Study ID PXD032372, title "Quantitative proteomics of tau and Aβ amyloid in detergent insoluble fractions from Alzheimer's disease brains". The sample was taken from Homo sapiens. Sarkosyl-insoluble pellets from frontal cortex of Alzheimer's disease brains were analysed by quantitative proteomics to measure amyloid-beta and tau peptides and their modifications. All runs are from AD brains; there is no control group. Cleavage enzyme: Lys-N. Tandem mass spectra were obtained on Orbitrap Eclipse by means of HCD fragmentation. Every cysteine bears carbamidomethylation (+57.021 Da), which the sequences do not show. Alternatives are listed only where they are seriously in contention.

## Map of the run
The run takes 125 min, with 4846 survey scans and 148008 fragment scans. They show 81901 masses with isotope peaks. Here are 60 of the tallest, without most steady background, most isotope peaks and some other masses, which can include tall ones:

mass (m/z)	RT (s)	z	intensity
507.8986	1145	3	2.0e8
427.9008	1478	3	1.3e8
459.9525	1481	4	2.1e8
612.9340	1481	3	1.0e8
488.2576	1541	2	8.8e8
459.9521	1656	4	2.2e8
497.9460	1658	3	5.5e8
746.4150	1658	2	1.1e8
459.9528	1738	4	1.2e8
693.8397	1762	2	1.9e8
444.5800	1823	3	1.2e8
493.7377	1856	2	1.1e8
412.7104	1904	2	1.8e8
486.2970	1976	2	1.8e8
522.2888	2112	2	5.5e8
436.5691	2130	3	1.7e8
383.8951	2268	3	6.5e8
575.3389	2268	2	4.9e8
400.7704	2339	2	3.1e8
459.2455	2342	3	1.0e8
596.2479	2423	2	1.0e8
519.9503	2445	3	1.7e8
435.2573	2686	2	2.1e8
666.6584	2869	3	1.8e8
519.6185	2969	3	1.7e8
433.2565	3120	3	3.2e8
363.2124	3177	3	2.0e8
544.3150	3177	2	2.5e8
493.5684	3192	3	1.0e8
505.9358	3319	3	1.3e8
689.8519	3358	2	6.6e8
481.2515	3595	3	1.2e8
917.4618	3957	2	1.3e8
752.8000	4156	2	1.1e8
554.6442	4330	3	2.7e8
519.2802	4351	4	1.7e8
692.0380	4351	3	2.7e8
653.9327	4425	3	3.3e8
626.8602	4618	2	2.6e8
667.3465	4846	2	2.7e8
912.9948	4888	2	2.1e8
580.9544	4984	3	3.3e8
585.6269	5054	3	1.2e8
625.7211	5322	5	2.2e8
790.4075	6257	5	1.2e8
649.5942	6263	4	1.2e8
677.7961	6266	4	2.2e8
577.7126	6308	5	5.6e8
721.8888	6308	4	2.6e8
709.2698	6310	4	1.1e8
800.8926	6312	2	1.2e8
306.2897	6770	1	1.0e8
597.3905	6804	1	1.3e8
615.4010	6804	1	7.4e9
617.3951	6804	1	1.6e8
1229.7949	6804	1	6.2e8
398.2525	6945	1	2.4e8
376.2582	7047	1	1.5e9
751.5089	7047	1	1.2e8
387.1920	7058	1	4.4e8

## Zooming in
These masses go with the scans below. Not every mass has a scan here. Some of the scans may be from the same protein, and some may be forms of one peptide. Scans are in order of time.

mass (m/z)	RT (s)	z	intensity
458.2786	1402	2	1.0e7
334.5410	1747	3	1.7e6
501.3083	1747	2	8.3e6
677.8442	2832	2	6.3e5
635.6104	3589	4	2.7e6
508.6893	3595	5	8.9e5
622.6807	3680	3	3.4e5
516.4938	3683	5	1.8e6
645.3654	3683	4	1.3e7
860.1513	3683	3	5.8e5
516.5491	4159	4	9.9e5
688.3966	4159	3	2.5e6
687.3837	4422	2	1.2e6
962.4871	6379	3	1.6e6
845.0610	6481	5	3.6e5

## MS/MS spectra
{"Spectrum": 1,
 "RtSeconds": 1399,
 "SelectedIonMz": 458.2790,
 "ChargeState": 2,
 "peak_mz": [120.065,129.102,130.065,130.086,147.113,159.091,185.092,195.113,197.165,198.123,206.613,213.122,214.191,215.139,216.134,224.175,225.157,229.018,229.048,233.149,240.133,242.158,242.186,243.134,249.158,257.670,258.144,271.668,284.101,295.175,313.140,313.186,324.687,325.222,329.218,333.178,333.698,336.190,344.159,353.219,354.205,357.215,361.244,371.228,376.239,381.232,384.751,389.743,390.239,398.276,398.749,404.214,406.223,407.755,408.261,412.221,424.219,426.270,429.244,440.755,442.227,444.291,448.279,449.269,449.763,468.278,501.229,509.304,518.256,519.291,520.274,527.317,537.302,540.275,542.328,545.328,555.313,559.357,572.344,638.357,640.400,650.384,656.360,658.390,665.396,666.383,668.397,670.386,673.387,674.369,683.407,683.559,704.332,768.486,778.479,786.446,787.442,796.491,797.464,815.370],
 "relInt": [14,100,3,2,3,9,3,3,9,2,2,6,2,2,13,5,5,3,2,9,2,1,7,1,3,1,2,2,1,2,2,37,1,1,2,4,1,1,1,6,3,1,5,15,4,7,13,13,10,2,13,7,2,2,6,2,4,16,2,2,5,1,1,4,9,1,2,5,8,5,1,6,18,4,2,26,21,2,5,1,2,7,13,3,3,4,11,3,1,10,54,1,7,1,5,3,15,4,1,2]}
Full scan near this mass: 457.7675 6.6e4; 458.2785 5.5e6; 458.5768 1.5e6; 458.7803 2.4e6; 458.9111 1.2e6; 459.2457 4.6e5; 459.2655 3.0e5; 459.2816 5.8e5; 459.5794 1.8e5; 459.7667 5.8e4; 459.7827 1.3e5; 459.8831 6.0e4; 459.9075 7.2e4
Ranked matches:
1) KLEPSKIT 99%
Protein: ATP synthase F(1) complex subunit alpha, mitochondrial (ATP5F1A, P25705)
Interpreted peaks: 120.07 (y1), 185.09 (internal PS), 198.12 (internal SK-18), 214.19 (a2), 215.14 (y2-18), 216.13 (internal SK), 224.18 (b2-18), 225.16 (b2-17), 233.15 (y2), 242.19 (b2), 243.13 (internal LE), 295.18 (internal PSK-18), 313.19 (internal PSK), 329.22 (internal SKI), 333.70 (b6-17^2+), 353.22 (b3-18), 354.21 (b3-17), 361.24 (y3), 371.23 (b3), 389.74 (b7-18^2+), 390.24 (b7-17^2+), 398.75 (b7^2+), 426.27 (internal PSKI), 442.23 (internal EPSK), 448.28 (y4), 449.27 (p-18^2+), 449.76 (p-17^2+), 468.28 (b4), 527.32 (y5-18), 537.30 (b5-18), 545.33 (y5), 555.31 (b5), 656.36 (y6-18), 665.40 (b6-18), 666.38 (b6-17), 674.37 (y6), 683.41 (b6), 778.48 (b7-18), 796.49 (b7)
Probably mixed in: KKGDLQWNAGEK, 3+, precursor 458.58. Ions: 147.11 (y1), 333.18 (y3), 404.21 (y4), 429.24 (b4), 518.26 (y5), 542.33 (b5), 670.39 (b6), 704.33 (y6)

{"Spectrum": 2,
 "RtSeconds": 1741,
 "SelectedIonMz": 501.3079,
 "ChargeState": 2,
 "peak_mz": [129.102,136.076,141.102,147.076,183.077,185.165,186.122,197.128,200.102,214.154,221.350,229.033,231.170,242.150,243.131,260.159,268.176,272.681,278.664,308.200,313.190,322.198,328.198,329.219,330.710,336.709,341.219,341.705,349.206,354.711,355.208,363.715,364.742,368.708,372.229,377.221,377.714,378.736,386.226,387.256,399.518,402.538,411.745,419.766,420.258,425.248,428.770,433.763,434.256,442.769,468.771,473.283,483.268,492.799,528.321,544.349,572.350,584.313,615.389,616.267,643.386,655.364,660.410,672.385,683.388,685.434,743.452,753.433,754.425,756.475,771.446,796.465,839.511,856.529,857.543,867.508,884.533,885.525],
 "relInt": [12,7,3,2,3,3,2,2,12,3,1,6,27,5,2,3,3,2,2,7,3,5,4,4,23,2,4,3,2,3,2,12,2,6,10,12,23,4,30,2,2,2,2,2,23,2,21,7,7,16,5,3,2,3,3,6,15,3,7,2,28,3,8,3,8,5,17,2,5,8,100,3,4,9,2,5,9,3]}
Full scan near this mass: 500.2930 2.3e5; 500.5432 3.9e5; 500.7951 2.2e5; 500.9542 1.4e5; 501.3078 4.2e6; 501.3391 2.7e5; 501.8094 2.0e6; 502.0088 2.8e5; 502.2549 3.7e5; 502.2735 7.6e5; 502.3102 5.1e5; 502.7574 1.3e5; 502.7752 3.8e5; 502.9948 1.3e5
Ranked matches:
1) KRSTVAQLV 99%
Protein: ATP synthase F(1) complex subunit alpha, mitochondrial (ATP5F1A, P25705)
Interpreted peaks: 200.10 (internal AQ), 214.15 (internal QL-28), 231.17 (y2), 242.15 (internal QL), 268.18 (b2-17), 313.19 (b6-18^2+), 322.20 (b6^2+), 341.22 (y3-18), 355.21 (b3-17), 377.22 (b7-18^2+), 377.71 (b7-17^2+), 386.23 (b7^2+), 433.76 (b8-18^2+), 434.26 (b8-17^2+), 442.77 (b8^2+), 473.28 (b4), 492.80 (p-17^2+), 572.35 (b5), 615.39 (a6), 643.39 (b6), 743.45 (a7), 753.43 (b7-18), 754.43 (b7-17), 771.45 (b7), 867.51 (b8-17), 884.53 (b8)

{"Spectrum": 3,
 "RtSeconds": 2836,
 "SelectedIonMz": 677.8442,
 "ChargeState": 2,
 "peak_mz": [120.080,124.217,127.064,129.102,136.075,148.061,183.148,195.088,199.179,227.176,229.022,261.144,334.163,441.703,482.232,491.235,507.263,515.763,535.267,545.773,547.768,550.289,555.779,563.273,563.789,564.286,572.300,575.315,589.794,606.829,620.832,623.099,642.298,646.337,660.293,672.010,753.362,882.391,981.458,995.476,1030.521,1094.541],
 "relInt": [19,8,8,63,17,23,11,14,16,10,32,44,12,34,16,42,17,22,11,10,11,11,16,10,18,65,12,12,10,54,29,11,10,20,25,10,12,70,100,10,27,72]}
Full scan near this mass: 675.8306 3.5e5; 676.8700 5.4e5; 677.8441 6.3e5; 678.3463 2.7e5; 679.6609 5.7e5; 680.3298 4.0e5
Ranked matches:
1) KHTDAAEEVLLE 99%
Protein: 3-hydroxyisobutyryl-CoA hydrolase, mitochondrial (HIBCH, Q6NVY1)
Interpreted peaks: 148.06 (y1), 199.18 (internal LL-28), 227.18 (internal LL), 261.14 (y2), 441.70 (b8^2+), 482.23 (b4), 491.24 (b9^2+), 535.27 (b5-18), 547.77 (b10^2+), 753.36 (b7), 882.39 (b8), 981.46 (b9), 1094.54 (b10)

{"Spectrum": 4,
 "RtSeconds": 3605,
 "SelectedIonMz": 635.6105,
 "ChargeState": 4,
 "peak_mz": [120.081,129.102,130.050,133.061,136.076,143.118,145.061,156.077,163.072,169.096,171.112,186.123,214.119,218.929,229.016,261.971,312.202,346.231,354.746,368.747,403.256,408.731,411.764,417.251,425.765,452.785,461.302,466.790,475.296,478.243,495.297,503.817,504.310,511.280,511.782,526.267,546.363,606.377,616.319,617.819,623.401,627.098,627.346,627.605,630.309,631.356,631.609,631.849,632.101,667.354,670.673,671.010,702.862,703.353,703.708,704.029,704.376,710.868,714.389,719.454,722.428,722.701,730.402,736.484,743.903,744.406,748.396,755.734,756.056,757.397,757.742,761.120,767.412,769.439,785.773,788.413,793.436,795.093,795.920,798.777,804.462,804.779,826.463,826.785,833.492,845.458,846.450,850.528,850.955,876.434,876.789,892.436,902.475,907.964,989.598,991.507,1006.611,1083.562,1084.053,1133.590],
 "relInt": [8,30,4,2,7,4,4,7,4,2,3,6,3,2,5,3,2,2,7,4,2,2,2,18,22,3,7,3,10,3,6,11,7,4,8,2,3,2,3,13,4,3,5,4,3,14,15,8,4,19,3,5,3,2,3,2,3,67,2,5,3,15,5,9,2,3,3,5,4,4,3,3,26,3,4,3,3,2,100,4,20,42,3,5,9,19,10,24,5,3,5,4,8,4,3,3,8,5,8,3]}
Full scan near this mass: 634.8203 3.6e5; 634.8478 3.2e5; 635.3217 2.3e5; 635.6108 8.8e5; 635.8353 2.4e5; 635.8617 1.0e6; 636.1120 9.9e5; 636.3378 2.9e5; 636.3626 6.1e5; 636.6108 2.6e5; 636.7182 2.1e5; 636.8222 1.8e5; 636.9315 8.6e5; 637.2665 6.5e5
Ranked matches:
1) KGIRPAINVGLSVSRVGSAAQTRAM 99%
Protein: ATP synthase F(1) complex subunit alpha, mitochondrial (ATP5F1A, P25705)
Interpreted peaks: 143.12 (internal GI-28), 145.06 (internal GS), 169.10 (b2-17), 171.11 (internal GI), 186.12 (b2), 214.12 (internal NV), 312.20 (b6^2+), 368.75 (b7^2+), 417.25 (b8-17^2+), 425.77 (b8^2+), 466.79 (b9-17^2+), 475.30 (b9^2+), 478.24 (y4), 495.30 (b10-17^2+), 503.82 (b10^2+), 606.38 (b6-17), 617.82 (y12^2+), 623.40 (b6), 631.36 (p-17^4+), 631.61 (p-17^4+ M+1), 667.35 (y13^2+), 710.87 (y14^2+), 719.45 (b7-17), 736.48 (b7), 767.41 (y15^2+), 795.92 (y16^2+), 804.46 (y24^3+), 833.49 (b8-17), 845.46 (y17^2+), 850.53 (b8), 892.44 (y9), 902.48 (y18^2+), 989.60 (b10-17), 991.51 (y10), 1006.61 (b10)

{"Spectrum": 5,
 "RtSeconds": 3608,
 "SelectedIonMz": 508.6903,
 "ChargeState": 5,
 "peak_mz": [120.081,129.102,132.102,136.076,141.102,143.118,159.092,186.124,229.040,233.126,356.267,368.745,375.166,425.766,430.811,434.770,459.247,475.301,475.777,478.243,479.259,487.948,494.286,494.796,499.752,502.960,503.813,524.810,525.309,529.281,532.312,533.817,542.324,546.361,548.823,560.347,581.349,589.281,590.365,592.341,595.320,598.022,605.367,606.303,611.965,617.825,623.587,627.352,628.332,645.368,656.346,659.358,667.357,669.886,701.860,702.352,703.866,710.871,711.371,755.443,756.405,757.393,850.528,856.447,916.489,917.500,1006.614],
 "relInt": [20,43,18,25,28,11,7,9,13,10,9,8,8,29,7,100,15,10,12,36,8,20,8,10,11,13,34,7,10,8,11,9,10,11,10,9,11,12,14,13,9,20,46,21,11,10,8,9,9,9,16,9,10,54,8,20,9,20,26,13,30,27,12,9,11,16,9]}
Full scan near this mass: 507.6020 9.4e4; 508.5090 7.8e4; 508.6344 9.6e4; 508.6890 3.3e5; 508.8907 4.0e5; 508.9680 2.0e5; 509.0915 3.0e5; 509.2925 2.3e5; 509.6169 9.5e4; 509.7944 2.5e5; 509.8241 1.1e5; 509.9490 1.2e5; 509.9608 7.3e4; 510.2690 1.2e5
The same neutral mass as scan 4, in a different charge state and at about the same time. The peaks in common include scan 4's b8^2+, b9^2+, b10, b10^2+, y4, y12^2+, y13^2+ and y14^2+.
Ranked matches:
1) KGIRPAINVGLSVSRVGSAAQTRAM 90%
Protein: ATP synthase F(1) complex subunit alpha, mitochondrial (ATP5F1A, P25705)
Interpreted peaks: 141.10 (b3-18^2+), 186.12 (b2), 368.75 (b7^2+), 425.77 (b8^2+), 475.30 (b9^2+), 478.24 (y4), 503.81 (b10^2+), 560.35 (b11^2+), 589.28 (y5-17), 598.02 (b18^3+), 606.30 (y5), 617.83 (y12^2+), 667.36 (y13^2+), 701.86 (y14-18^2+), 702.35 (y14-17^2+), 710.87 (y14^2+), 711.37 (y14^2+ M+1), 850.53 (b8), 1006.61 (b10)

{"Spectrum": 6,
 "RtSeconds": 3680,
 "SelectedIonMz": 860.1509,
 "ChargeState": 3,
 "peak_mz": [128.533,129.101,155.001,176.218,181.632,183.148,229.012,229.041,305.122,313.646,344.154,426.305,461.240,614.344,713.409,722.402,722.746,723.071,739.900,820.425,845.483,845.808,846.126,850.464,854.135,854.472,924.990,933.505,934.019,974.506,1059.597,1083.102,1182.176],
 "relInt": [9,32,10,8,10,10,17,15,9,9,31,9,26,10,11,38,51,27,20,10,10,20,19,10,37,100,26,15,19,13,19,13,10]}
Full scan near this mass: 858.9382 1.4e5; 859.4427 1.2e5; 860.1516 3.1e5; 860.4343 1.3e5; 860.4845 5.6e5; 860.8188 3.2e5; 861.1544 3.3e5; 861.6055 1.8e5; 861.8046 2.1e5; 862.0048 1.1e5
Ranked matches:
1) KAVDSLVPIGRGQRELIIGDRQTG 60%
Protein: ATP synthase F(1) complex subunit alpha, mitochondrial (ATP5F1A, P25705), if the peptide is right
Interpreted peaks: 461.24 (y4), 614.34 (b6), 713.41 (b7), 854.14 (p-18^3+), 854.47 (p-17^3+), 924.99 (y17-17^2+), 933.51 (y17^2+), 1059.60 (b20^2+), 1083.10 (y20^2+)

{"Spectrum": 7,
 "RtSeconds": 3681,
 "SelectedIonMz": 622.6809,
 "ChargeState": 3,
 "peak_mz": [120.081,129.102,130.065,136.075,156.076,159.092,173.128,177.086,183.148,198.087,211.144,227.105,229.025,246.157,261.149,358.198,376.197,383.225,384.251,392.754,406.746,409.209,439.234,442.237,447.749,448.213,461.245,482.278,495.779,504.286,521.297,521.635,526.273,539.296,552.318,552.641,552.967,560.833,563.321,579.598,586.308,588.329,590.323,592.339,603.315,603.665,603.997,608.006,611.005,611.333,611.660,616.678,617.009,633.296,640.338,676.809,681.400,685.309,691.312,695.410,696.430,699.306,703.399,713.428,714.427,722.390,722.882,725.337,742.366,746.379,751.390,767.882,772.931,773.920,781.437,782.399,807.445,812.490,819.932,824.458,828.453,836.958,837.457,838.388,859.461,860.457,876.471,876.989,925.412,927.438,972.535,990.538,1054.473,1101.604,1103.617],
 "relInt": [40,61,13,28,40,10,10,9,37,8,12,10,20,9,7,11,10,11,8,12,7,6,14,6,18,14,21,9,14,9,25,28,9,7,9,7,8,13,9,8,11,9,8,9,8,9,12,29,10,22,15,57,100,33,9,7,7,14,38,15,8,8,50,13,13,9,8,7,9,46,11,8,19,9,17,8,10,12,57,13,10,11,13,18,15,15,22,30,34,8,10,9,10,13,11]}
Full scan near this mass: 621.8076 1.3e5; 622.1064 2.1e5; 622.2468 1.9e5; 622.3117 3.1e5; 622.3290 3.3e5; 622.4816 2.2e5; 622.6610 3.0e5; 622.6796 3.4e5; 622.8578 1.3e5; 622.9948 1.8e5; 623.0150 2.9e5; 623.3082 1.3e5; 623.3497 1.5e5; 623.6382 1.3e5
Ranked matches:
1) PIGRGQRELIIGDRQTG 99%
Protein: ATP synthase F(1) complex subunit alpha, mitochondrial (ATP5F1A, P25705)
Interpreted peaks: 177.09 (y2), 183.15 (a2), 211.14 (b2), 383.23 (b7^2+), 439.23 (b8-17^2+), 442.24 (internal IGDR), 447.75 (b8^2+), 461.25 (y4), 495.78 (b9-17^2+), 504.29 (b9^2+), 552.32 (b10-17^2+), 560.83 (b10^2+), 616.68 (p-18^3+), 617.01 (p-17^3+), 633.30 (y6), 703.40 (b13^2+), 746.38 (y7), 772.93 (b14-17^2+), 781.44 (b14^2+), 819.93 (y15-17^2+), 828.45 (y15^2+), 836.96 (b15-17^2+), 837.46 (b15-17^2+ M+1), 859.46 (y8), 860.46 (y8 M+1), 876.47 (b8-18), 972.54 (y9), 990.54 (b9-17), 1101.60 (y10), 1103.62 (b10-17)

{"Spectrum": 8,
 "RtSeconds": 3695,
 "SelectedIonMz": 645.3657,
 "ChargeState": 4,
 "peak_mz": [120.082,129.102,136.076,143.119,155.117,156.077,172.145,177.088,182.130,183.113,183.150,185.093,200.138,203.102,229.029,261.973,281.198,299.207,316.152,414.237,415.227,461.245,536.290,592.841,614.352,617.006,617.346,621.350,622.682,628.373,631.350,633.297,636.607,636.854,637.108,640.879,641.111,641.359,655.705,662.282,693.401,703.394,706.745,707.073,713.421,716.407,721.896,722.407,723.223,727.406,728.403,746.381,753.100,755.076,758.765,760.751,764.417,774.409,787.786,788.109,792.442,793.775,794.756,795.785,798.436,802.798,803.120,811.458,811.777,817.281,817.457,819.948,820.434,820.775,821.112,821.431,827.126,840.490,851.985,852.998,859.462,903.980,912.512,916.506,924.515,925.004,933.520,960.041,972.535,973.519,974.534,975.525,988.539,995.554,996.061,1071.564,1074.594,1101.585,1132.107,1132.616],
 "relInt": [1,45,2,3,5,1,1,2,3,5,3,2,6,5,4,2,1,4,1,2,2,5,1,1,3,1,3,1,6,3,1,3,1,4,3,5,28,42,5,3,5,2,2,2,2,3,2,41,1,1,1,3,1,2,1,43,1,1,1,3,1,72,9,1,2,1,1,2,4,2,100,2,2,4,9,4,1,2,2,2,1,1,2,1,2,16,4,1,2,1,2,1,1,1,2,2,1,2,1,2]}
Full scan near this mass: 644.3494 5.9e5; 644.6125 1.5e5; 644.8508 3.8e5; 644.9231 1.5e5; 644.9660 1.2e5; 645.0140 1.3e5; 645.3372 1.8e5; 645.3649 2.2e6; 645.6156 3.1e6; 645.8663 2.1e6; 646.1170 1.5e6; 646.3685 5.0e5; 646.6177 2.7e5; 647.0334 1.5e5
Compared with scan 7, this peptide measures about 712.41 Da heavier. Shared peaks include scan 7's y2, y4, y6, y7, y8, y9 and y10.
Ranked matches:
1) KAVDSLVPIGRGQRELIIGDRQTG 99%
Protein: ATP synthase F(1) complex subunit alpha, mitochondrial (ATP5F1A, P25705)
Interpreted peaks: 172.15 (a2), 177.09 (y2), 182.13 (b2-18), 183.11 (b2-17), 200.14 (b2), 281.20 (b3-18), 299.21 (b3), 316.15 (internal DSL), 414.24 (b4), 461.25 (y4), 614.35 (b6), 622.68 (y17^3+), 633.30 (y6), 641.11 (p-17^4+), 641.36 (p-17^4+ M+1), 655.71 (y18^3+), 693.40 (y19^3+), 706.75 (b20^3+), 707.07 (b20^3+ M+1), 713.42 (b7), 721.90 (y13^2+), 722.41 (y20^3+), 746.38 (y7), 758.77 (b21^3+), 760.75 (y21^3+), 793.78 (y22^3+), 817.46 (y23^3+), 819.95 (y15-17^2+), 851.99 (b16-17^2+), 859.46 (y8), 924.52 (y17-18^2+), 925.00 (y17-17^2+), 933.52 (y17^2+), 972.54 (y9), 974.53 (y18-17^2+), 1074.59 (y20-17^2+), 1101.59 (y10), 1132.11 (y21-17^2+), 1132.62 (y21-17^2+ M+1)

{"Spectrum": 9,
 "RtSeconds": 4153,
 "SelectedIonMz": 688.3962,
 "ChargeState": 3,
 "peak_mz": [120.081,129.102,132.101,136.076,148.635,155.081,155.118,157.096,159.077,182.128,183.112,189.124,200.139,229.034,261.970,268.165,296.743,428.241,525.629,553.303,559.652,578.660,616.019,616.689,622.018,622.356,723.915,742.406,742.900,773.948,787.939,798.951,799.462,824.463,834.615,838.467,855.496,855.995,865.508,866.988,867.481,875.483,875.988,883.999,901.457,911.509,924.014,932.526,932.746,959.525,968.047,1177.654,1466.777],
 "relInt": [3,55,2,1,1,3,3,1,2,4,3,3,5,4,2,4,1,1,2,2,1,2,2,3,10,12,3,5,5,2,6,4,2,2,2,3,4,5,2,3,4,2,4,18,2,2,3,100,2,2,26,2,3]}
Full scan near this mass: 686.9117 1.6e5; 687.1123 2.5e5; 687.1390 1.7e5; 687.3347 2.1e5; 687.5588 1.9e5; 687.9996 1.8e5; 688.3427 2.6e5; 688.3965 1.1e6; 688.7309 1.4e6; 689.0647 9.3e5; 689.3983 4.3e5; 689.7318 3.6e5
Ranked matches:
1) KAPGIIPRISVREPMQTGI 90%
Protein: ATP synthase F(1) complex subunit alpha, mitochondrial (ATP5F1A, P25705)
Interpreted peaks: 132.10 (y1), 155.08 (internal PG), 159.08 (internal TG), 182.13 (b2-18), 183.11 (b2-17), 189.12 (y2), 200.14 (b2), 268.17 (internal PGI), 622.02 (y17^3+), 622.36 (y17^3+ M+1), 742.41 (y13^2+), 798.95 (y14^2+), 855.50 (y15^2+), 856.00 (y15^2+ M+1), 875.48 (y16-17^2+), 884.00 (y16^2+), 924.01 (y17-17^2+), 932.53 (y17^2+), 959.53 (y18-17^2+), 968.05 (y18^2+), 1466.78 (y13-17)

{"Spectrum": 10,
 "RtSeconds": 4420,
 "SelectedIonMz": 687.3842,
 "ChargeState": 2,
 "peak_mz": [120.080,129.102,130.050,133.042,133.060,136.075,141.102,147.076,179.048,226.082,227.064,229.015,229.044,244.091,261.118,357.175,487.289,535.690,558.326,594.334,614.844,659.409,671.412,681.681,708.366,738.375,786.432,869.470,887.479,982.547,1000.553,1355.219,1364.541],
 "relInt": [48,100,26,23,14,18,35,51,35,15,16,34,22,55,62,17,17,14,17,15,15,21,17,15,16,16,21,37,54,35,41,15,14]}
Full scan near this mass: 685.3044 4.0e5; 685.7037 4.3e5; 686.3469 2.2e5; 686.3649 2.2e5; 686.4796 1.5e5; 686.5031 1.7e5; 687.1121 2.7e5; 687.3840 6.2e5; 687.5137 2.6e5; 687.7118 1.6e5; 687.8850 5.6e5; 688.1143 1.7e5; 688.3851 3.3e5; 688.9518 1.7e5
Ranked matches: unknown

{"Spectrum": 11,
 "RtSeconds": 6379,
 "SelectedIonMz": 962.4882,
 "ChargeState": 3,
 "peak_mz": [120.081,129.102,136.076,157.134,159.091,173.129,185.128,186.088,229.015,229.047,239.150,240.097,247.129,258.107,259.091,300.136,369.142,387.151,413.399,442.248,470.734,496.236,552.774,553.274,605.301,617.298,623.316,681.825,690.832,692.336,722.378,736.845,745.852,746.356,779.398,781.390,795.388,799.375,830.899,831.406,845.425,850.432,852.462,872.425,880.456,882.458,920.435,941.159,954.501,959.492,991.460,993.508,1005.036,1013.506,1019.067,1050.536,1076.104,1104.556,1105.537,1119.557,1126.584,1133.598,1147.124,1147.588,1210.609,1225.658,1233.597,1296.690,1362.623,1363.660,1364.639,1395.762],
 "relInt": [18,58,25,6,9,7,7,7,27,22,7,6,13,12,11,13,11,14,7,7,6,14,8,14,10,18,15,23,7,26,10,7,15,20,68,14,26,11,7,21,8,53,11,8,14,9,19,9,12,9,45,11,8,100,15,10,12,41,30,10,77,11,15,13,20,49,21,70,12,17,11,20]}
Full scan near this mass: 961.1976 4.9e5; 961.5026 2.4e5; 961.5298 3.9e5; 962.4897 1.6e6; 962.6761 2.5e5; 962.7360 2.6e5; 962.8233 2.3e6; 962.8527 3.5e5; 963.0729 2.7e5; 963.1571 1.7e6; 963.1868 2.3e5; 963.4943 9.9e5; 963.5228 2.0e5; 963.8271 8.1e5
Ranked matches:
1) KQGQYSPMAIEEQVAVIYAGVRGYLD 99%
Protein: ATP synthase F(1) complex subunit alpha, mitochondrial (ATP5F1A, P25705)
Interpreted peaks: 120.08 (b2-18^2+), 136.08 (Imm-Y), 157.13 (internal AI-28), 185.13 (internal AI), 186.09 (internal QG), 239.15 (b2-18), 240.10 (internal EQ-18), 247.13 (y2), 258.11 (internal EQ), 259.09 (internal EE), 300.14 (internal PMA), 369.14 (internal EEQ-18), 387.15 (internal EEQ), 442.25 (b4), 496.24 (b9^2+), 552.77 (b10^2+), 605.30 (b5), 617.30 (b11^2+), 623.32 (y5), 681.83 (b12^2+), 692.34 (b6), 722.38 (y6), 736.85 (b13-18^2+), 745.85 (b13^2+), 746.36 (b13^2+ M+1), 779.40 (y7), 795.39 (b14^2+), 830.90 (b15^2+), 850.43 (y8), 882.46 (y16-18^2+), 920.44 (b8), 991.46 (b9), 1013.51 (y9), 1104.56 (b10), 1126.58 (y10), 1225.66 (y11), 1233.60 (b11), 1296.69 (y12), 1362.62 (b12), 1395.76 (y13)

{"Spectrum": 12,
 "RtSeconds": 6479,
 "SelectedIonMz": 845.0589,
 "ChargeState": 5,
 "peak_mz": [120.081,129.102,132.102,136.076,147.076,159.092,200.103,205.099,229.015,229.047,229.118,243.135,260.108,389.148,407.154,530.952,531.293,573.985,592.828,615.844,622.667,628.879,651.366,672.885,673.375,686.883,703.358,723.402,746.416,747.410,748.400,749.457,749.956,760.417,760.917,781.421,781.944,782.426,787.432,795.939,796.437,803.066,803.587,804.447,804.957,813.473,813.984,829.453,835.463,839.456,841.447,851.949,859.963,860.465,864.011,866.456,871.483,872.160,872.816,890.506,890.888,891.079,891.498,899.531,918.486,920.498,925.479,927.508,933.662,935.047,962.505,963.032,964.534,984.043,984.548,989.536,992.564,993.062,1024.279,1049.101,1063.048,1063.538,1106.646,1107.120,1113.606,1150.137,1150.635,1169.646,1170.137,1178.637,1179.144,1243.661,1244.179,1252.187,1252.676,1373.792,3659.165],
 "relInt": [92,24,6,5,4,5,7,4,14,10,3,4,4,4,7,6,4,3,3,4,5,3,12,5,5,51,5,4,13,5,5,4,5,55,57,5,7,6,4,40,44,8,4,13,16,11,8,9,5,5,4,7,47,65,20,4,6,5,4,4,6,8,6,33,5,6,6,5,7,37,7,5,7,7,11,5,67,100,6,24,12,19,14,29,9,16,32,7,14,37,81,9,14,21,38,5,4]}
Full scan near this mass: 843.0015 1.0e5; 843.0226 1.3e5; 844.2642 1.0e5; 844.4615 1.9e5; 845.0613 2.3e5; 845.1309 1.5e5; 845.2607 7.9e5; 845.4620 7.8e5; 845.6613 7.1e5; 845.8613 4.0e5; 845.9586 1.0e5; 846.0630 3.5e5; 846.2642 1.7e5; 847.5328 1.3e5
Ranked matches:
1) KLELAQYREVAAFAQFGSDLDAATQQLLSRGVRLTELL 90%
Protein: ATP synthase F(1) complex subunit alpha, mitochondrial (ATP5F1A, P25705)
Interpreted peaks: 120.08 (Imm-F), 132.10 (y1), 136.08 (Imm-Y), 200.10 (internal AQ), 205.10 (internal FG), 229.12 (internal EV), 243.14 (internal LE), 407.15 (internal FGSD), 530.95 (b14^3+), 615.84 (b10^2+), 622.67 (b16^3+), 628.88 (y11^2+), 651.37 (b11^2+), 686.88 (b12^2+), 749.46 (y13^2+), 749.96 (y13^2+ M+1), 760.42 (b13^2+), 760.92 (b13^2+ M+1), 787.43 (b14-17^2+), 795.94 (b14^2+), 796.44 (b14^2+ M+1), 813.47 (y14^2+), 829.45 (b7-17), 841.45 (p-18^5+), 859.96 (b15^2+), 860.47 (b15^2+ M+1), 864.01 (y15^2+), 899.53 (y16^2+), 935.05 (y17^2+), 984.04 (y18-17^2+), 984.55 (b8-18), 992.56 (y18^2+), 993.06 (y18^2+ M+1), 1049.10 (y19^2+), 1063.05 (b19^2+), 1113.61 (b9-18), 1150.14 (y21^2+), 1150.64 (y21^2+ M+1), 1169.65 (y22-18^2+), 1170.14 (y22-17^2+), 1178.64 (y22^2+), 1179.14 (y22^2+ M+1), 1243.66 (y23-17^2+), 1252.19 (y23^2+)

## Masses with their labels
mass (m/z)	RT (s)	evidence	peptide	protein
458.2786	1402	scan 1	KLEPSKIT	ATP5F1A
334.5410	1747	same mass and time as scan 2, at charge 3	KRSTVAQLV	ATP5F1A
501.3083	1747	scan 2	KRSTVAQLV	ATP5F1A
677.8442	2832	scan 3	KHTDAAEEVLLE	HIBCH
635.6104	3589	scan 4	KGIRPAINVGLSVSRVGSAAQTRAM	ATP5F1A
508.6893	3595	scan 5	KGIRPAINVGLSVSRVGSAAQTRAM	ATP5F1A
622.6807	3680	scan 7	PIGRGQRELIIGDRQTG	ATP5F1A
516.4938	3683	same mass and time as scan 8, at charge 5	KAVDSLVPIGRGQRELIIGDRQTG	ATP5F1A
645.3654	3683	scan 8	KAVDSLVPIGRGQRELIIGDRQTG	ATP5F1A
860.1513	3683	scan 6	KAVDSLVPIGRGQRELIIGDRQTG (uncertain)	ATP5F1A, if the peptide is right
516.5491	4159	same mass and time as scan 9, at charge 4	KAPGIIPRISVREPMQTGI	ATP5F1A
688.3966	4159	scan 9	KAPGIIPRISVREPMQTGI	ATP5F1A
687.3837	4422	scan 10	unknown	-
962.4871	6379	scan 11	KQGQYSPMAIEEQVAVIYAGVRGYLD	ATP5F1A
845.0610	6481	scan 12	KLELAQYREVAAFAQFGSDLDAATQQLLSRGVRLTELL	ATP5F1A

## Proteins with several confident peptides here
- Scans 1, 2, 4, 5, 7, 8, 9, 11 and 12: 8 peptides of ATP synthase F(1) complex subunit alpha, mitochondrial (ATP5F1A, P25705). These scans cover residues 175-217, 252-260, 402-426 and 434-505 of its 553 residues. Scan 6 may belong here too.